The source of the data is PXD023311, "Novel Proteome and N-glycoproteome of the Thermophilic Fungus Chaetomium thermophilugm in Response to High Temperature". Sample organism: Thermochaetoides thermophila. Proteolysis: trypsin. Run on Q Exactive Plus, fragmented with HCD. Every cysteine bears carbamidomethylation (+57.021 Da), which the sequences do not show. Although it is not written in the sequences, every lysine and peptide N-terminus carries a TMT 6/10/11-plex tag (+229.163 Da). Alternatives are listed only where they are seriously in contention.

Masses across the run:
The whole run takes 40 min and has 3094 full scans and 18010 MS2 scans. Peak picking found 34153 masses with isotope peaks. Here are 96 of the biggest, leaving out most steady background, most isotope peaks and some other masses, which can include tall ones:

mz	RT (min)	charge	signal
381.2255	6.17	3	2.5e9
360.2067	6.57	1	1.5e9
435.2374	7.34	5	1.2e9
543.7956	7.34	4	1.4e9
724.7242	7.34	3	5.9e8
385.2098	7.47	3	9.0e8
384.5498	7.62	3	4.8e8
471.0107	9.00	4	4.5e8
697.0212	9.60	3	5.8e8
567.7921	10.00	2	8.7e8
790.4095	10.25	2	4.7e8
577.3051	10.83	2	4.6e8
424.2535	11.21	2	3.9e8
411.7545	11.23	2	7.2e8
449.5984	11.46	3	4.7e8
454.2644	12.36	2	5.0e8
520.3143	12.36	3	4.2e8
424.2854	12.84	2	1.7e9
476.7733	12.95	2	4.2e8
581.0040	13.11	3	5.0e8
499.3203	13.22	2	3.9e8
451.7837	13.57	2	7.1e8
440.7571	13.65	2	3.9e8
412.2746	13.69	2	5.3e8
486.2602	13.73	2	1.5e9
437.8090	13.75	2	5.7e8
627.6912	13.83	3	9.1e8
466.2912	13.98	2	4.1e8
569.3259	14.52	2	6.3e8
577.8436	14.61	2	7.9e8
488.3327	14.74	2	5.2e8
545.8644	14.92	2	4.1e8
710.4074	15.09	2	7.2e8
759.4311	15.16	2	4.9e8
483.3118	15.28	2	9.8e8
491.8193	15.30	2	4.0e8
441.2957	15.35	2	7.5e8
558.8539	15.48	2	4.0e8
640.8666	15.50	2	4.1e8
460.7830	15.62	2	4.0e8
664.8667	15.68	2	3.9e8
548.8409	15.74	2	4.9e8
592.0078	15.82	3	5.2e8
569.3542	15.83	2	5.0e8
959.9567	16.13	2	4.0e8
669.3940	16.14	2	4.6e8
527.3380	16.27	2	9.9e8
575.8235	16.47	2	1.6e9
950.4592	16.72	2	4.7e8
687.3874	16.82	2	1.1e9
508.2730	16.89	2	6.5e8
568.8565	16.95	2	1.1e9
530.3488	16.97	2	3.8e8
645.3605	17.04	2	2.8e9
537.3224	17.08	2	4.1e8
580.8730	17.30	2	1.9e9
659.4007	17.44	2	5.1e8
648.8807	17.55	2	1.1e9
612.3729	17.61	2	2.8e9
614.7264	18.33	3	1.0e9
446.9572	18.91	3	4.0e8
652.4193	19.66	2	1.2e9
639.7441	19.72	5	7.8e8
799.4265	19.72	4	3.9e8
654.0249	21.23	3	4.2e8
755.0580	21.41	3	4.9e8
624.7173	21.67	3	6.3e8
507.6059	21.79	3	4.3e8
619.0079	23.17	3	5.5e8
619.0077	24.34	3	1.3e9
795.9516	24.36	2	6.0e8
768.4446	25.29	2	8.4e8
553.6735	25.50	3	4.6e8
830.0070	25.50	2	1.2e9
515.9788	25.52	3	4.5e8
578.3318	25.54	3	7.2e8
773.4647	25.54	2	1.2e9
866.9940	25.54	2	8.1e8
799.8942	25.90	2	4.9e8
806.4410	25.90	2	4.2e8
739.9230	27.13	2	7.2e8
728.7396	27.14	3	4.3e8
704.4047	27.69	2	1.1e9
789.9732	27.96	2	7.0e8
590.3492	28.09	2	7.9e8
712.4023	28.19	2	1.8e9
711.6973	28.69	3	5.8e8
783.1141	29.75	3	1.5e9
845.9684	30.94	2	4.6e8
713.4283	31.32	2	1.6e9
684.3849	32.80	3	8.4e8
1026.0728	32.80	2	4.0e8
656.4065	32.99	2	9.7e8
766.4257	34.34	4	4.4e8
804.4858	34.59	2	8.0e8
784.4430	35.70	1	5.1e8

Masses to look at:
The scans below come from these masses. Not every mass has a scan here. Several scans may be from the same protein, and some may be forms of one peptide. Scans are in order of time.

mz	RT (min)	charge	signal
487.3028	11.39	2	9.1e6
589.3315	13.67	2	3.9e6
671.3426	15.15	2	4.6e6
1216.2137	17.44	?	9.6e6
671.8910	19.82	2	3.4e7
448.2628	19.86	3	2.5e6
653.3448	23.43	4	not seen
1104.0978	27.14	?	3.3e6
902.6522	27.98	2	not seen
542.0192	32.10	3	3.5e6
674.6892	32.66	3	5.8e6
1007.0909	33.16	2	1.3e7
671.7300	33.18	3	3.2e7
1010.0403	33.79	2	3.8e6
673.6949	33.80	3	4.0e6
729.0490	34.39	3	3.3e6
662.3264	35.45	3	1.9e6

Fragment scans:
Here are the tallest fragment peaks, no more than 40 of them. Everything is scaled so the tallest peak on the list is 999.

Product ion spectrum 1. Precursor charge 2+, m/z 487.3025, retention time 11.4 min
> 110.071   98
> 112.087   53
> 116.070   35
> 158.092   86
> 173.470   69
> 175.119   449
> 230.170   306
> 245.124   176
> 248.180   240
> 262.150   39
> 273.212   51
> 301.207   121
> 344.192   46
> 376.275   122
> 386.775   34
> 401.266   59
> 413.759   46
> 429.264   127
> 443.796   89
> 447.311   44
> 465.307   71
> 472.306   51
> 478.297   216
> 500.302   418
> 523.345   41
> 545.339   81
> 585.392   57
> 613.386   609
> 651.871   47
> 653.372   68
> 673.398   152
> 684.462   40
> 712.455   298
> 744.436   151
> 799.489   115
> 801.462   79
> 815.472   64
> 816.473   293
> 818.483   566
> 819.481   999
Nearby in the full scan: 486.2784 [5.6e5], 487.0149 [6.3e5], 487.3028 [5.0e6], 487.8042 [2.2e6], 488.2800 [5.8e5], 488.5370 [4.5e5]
Assignments:
- 175.119: y1 +R
- 262.150: y2 +S
- 545.339: y5 +ALV
- 673.398: y6 +Q
- 301.207: b1 +A
- 429.264: b2 +Q
- 500.302: b3 +A
- 613.386: b4 +L
- 712.455: b5 +V
- 799.489: b6 +S
- 158.092: y1-NH3
- 245.124: y2-NH3
- 344.192: y3-NH3
- 273.212: a1
- 401.266: a2
- 472.306: a3
- 585.392: a4
- 684.462: a5
- 478.297: prec-H2O^2+
- 112.087: imm(R-NH3)
- 230.170: intact tag
Sequence: AQALVSR [99%]

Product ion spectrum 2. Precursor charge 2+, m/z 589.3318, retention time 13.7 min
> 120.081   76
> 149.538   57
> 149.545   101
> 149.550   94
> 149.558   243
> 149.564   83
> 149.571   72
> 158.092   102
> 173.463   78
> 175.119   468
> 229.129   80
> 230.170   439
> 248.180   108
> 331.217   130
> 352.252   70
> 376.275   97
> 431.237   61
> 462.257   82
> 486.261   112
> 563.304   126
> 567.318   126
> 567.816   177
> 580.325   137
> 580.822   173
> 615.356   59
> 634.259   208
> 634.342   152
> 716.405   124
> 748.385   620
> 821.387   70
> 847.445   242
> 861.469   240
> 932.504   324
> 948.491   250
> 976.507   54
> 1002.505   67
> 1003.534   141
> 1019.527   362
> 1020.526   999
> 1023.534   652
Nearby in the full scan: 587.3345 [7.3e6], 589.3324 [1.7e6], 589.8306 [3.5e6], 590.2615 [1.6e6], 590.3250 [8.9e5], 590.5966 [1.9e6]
Assignments:
- 175.119: y1 +R
- 615.356: y6
- 716.405: y7 +T
- 847.445: y8 +M
- 331.217: b1 +T
- 462.257: b2 +M
- 563.304: b3 +T
- 634.342: b4 +A
- 748.385: b5 +N
- 861.469: b6 +L
- 932.504: b7 +A
- 1003.534: b8 +A
- 158.092: y1-NH3
- 229.129: y2-NH3
- 580.325: prec-H2O^2+
- 580.822: prec-NH3^2+
- 230.170: intact tag
Sequence: TMTANLAAR [99%]

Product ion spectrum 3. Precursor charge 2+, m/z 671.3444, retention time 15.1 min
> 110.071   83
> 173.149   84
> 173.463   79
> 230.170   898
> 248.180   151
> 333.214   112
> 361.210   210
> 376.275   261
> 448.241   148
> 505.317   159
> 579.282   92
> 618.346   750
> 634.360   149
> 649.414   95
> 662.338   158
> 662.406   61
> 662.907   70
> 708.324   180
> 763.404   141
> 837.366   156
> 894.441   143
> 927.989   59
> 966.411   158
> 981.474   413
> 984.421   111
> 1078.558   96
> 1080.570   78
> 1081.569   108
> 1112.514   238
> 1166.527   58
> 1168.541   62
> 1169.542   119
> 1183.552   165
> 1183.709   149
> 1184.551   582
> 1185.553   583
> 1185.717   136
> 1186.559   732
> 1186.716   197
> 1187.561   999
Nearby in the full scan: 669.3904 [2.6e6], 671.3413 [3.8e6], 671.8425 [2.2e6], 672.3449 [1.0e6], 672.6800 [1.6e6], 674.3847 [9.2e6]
Assignments:
- 376.275: y1 +K
- 505.317: y2 +E
- 634.360: y3 +E
- 763.404: y4 +E
- 894.441: y5 +M
- 981.474: y6 +S
- 361.210: b1 +M
- 448.241: b2 +S
- 579.282: b3 +M
- 708.324: b4 +E
- 837.366: b5 +E
- 966.411: b6 +E
- 333.214: a1
- 662.338: prec-H2O^2+
- 230.170: intact tag
Sequence: MSMEEEK [99%]

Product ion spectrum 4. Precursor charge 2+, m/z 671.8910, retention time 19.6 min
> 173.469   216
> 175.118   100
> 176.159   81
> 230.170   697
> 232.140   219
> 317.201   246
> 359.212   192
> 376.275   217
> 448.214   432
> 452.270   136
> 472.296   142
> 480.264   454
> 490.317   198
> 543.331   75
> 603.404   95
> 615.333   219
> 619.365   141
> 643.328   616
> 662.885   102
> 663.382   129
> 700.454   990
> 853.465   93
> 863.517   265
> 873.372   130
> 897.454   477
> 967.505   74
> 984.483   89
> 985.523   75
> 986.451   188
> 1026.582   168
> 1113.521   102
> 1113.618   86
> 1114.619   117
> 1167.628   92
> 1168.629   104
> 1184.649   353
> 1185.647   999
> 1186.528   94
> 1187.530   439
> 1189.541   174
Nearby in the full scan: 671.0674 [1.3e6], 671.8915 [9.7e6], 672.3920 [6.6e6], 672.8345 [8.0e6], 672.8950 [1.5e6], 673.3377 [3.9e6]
Assignments:
- 376.275: y1 +K
- 490.317: y2 +N
- 603.404: y3 +L
- 700.454: y4 +P
- 863.517: y5 +Y
- 1026.582: y6 +Y
- 317.201: b1 +S
- 480.264: b2 +Y
- 643.328: b3 +Y
- 853.465: b5 +PL
- 967.505: b6 +N
- 452.270: a2
- 615.333: a3
- 662.885: prec-H2O^2+
- 663.382: prec-NH3^2+
- 230.170: intact tag
Sequence: SYYPLNK [99%]
Another precursor seems to contribute: EIFYDSEGR, 2+, precursor 672.83. Ions: y1 175.118, y2 232.140, y4 448.214, b2 472.296, b3 619.365, y7 873.372, b5 897.454, b6 984.483, y8 986.451, b7 1113.521

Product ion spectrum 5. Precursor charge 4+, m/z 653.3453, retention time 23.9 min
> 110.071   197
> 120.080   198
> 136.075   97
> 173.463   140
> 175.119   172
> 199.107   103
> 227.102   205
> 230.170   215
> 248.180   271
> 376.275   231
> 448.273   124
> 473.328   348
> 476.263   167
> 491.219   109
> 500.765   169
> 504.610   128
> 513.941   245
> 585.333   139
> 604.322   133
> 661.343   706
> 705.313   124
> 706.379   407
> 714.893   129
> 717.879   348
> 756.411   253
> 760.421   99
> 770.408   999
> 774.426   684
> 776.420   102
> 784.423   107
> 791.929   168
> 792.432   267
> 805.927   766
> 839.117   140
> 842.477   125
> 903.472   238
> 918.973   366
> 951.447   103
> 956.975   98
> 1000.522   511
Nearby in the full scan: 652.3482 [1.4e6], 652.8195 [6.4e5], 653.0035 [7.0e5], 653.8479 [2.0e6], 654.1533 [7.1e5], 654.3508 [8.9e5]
Assignments:
- 175.119: y1 +R
- 476.263: y4 +GMI
- 604.322: y5 +Q
- 661.343: y6 +G
- 774.426: y7 +L
- 903.472: y8 +E
- 1000.522: y9 +P
- 500.765: y9^2+
- 956.975: y17^2+
- 448.273: b2 +FA
- 585.333: b3 +H
- 706.379: b10^2+
- 770.408: b11^2+ +Q
- 513.941: b11^3+
- 805.927: b12^2+ +A
- 918.973: b14^2+ +PE
- 199.107: int PE-CO
- 227.102: int PE
- 110.071: imm(H)
- 120.080: imm(F)
- 230.170: intact tag
Sequence: FAHLLGREEEQAPELGQGMIR [99%]

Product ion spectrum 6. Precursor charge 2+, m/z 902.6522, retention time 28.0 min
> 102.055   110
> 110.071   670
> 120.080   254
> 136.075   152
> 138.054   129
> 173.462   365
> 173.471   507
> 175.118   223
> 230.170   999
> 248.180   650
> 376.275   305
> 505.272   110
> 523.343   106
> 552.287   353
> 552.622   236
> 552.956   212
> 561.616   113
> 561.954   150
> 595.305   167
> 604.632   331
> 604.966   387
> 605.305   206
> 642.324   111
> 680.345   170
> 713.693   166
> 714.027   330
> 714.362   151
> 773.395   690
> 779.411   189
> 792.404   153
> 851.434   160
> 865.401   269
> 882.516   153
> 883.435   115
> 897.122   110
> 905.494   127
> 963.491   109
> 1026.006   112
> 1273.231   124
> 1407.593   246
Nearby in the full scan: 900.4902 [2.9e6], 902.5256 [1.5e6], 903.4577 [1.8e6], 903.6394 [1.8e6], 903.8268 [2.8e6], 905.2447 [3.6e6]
Assignments: -
Sequence: unassigned

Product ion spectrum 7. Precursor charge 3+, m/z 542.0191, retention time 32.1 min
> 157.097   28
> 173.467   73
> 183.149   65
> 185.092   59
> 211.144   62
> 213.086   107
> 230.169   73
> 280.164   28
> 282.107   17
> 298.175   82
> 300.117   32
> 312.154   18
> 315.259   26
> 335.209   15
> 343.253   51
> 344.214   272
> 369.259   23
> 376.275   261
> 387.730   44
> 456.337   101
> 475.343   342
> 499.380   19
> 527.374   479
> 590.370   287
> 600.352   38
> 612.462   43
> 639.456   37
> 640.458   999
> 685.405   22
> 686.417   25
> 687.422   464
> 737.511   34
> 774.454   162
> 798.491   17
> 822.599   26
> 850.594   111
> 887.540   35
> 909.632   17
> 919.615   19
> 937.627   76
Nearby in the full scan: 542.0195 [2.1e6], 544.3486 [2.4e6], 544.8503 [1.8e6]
Assignments:
- 376.275: y1 +K
- 475.343: y2 +V
- 590.370: y3 +D
- 687.422: y4 +P
- 344.214: y4^2+
- 774.454: y5 +S
- 387.730: y5^2+
- 887.540: y6 +L
- 343.253: b1 +I
- 456.337: b2 +L
- 527.374: b3 +A
- 640.458: b4 +L
- 737.511: b5 +P
- 850.594: b6 +L
- 937.627: b7 +S
- 335.209: y4-H2O^2+
- 919.615: b7-H2O
- 315.259: a1
- 499.380: a3
- 612.462: a4
- 822.599: a6
- 909.632: a7
- 157.097: int SP-CO
- 183.149: int LP-CO
- 185.092: int SP
- 211.144: int LP
- 213.086: int PD
- 280.164: int PLS-H2O
- 282.107: int SPD-H2O
- 298.175: int PLS
- 300.117: int SPD
- 312.154: int PDV
- 230.169: intact tag
Sequence: ILALPLSPDVK [99%]

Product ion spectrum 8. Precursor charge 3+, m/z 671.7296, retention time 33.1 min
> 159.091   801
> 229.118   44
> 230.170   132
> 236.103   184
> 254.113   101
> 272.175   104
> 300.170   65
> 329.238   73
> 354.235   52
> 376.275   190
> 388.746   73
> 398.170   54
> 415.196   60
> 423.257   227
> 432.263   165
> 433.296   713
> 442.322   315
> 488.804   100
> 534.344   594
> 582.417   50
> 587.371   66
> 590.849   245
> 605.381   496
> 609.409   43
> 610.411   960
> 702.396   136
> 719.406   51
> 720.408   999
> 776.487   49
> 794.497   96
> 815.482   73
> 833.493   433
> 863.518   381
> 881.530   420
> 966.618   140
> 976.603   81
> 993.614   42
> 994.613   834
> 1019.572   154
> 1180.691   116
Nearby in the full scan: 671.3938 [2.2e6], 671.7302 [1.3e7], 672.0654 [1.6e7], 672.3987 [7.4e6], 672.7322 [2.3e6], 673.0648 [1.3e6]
Assignments:
- 376.275: y1 +K
- 433.296: y2 +G
- 534.344: y3 +T
- 605.381: y4 +A
- 720.408: y5 +D
- 833.493: y6 +I
- 1019.572: y7 +W
- 702.396: y11^2+
- 329.238: b1 +V
- 442.322: b2 +L
- 610.411: b4 +PA
- 794.497: b6 +PS
- 881.530: b7 +S
- 994.613: b8 +L
- 1180.691: b9 +W
- 587.371: y4-H2O
- 815.482: y6-H2O
- 776.487: b6-H2O
- 863.518: b7-H2O
- 976.603: b8-H2O
- 582.417: a4
- 966.618: a8
- 229.118: int ID
- 272.175: int LW-CO
- 300.170: int LW
- 415.196: int WID
- 159.091: imm(W)
- 230.170: intact tag
Sequence: VLPAPSSLWIDATGK [99%]

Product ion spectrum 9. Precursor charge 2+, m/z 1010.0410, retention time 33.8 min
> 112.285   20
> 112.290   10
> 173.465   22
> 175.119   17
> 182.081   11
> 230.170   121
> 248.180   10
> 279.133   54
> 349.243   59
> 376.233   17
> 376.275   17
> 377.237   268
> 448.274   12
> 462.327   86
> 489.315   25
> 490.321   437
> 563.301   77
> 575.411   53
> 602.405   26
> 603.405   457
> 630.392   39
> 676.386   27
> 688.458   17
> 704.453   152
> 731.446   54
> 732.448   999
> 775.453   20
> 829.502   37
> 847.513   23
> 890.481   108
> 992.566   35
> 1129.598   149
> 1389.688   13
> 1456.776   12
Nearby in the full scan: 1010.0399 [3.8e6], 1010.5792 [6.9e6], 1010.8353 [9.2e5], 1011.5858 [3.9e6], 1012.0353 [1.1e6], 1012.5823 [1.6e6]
Assignments:
- 175.119: y1 +R
- 630.392: y5
- 1129.598: y9
- 1456.776: y12 +IVD
- 377.237: b1 +F
- 448.274: b2 +A
- 563.301: b3 +D
- 676.386: b4 +I
- 775.453: b5 +V
- 890.481: b6 +D
- 1389.688: b10
- 349.243: a1
- 230.170: intact tag
Sequence: FADIVDPTWDLTLQR [99%]

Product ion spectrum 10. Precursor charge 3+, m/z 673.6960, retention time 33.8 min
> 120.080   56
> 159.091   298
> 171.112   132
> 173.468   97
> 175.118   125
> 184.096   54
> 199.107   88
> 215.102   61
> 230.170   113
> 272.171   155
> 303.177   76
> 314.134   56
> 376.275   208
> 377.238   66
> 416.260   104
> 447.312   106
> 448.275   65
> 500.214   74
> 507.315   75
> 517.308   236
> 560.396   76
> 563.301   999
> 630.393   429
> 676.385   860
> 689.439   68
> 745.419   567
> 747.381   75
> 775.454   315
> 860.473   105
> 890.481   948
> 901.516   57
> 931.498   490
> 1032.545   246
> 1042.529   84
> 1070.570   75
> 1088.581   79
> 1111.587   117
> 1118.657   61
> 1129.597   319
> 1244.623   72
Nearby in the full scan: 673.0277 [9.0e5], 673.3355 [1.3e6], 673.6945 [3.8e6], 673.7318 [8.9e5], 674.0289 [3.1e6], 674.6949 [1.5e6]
The same neutral mass as scan 9, at another charge and at about the same time. Recurring here: scan 9's b2, b3, b4, b5, b6, y1, y5 and y9.
Assignments:
- 175.118: y1 +R
- 303.177: y2 +Q
- 416.260: y3 +L
- 517.308: y4 +T
- 630.393: y5 +L
- 745.419: y6 +D
- 931.498: y7 +W
- 1032.545: y8 +T
- 1129.597: y9 +P
- 1244.623: y10 +D
- 377.238: b1 +F
- 448.275: b2 +A
- 563.301: b3 +D
- 676.385: b4 +I
- 775.454: b5 +V
- 890.481: b6 +D
- 1088.581: b8 +PT
- 1111.587: y9-H2O
- 1070.570: b8-H2O
- 171.112: int PT-CO
- 199.107: int PT
- 215.102: int VD
- 314.134: int DPT
- 500.214: int DPTW
- 120.080: imm(F)
- 159.091: imm(W)
- 230.170: intact tag
Sequence: FADIVDPTWDLTLQR [99%]

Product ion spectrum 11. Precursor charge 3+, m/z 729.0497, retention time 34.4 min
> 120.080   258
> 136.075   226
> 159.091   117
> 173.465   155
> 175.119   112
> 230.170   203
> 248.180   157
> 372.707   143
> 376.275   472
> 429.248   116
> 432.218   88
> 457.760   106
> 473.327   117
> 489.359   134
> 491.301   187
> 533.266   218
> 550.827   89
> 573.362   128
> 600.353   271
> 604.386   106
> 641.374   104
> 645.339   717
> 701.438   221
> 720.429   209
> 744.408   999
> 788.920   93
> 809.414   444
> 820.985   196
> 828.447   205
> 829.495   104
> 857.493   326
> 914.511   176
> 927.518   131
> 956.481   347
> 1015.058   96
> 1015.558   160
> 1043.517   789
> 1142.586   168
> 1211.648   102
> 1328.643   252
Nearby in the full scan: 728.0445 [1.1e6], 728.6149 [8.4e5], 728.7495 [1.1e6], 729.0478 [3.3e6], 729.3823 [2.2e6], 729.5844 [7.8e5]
Assignments:
- 175.119: y1 +R
- 432.218: y3 +QE
- 533.266: y4 +T
- 809.414: y6 +YL
- 956.481: y7 +F
- 1043.517: y8 +S
- 1142.586: y9 +V
- 1328.643: y11 +GE
- 645.339: b4
- 744.408: b5 +V
- 857.493: b6 +L
- 914.511: b7 +G
- 1211.648: b10-H2O
- 829.495: a6
- 120.080: imm(F)
- 136.075: imm(Y)
- 230.170: intact tag
Sequence: EASQVLGEVSFYLTQER [99%]

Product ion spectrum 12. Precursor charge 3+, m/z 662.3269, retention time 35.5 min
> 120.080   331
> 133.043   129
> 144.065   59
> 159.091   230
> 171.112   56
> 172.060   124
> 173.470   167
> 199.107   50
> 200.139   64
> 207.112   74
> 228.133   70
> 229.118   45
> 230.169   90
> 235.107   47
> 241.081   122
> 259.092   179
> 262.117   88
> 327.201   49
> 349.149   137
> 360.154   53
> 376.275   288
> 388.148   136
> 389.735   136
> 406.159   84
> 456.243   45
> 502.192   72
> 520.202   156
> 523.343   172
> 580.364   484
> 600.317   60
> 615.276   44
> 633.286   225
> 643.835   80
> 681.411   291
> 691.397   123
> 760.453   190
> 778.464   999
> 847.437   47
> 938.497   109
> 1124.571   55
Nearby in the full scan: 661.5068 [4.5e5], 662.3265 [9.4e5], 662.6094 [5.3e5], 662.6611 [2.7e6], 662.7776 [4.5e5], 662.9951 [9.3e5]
Assignments: -
Sequence: no reliable match

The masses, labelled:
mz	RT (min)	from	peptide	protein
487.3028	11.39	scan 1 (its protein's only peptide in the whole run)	AQALVSR	beta-glucosidase (G0SG87) (rests on one peptide)
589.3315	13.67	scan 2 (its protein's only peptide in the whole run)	TMTANLAAR	Leucine carboxyl methyltransferase 1 (G0S661) (rests on one peptide)
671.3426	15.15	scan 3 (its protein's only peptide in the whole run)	MSMEEEK	26S proteasome regulatory subunit-like protein (G0RZK0) (rests on one peptide)
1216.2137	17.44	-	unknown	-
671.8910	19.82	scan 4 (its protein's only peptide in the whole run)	SYYPLNK	Putative nitroreductase family protein (G0SGZ0) (rests on one peptide)
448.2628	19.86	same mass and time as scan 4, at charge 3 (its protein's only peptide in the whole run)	SYYPLNK	Putative nitroreductase family protein (G0SGZ0) (rests on one peptide)
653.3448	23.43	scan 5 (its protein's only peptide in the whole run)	FAHLLGREEEQAPELGQGMIR	Uncharacterized protein (G0SEA2) (rests on one peptide)
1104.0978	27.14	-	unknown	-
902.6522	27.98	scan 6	unknown	-
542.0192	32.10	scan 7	ILALPLSPDVK	Exocyst complex component SEC15 (G0S4E5)
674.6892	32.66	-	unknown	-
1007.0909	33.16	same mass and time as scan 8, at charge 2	VLPAPSSLWIDATGK	FAD-dependent oxidoreductase 2 FAD-binding domain-containing protein (G0S3E1)
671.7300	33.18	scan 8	VLPAPSSLWIDATGK	FAD-dependent oxidoreductase 2 FAD-binding domain-containing protein (G0S3E1)
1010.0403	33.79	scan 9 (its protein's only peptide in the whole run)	FADIVDPTWDLTLQR	Nitrogen permease regulator-like protein (G0SD64) (rests on one peptide)
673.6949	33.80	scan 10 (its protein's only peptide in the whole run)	FADIVDPTWDLTLQR	Nitrogen permease regulator-like protein (G0SD64) (rests on one peptide)
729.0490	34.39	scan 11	EASQVLGEVSFYLTQER	Exocyst complex component SEC15 (G0S4E5)
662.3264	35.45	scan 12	unknown	-

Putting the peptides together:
- Scans 7 and 11: 2 peptides of Exocyst complex component SEC15 (CTHT_0022530, G0S4E5, Chaetomium thermophilum). These scans cover residues 215-231 and 645-655 of its 755 residues.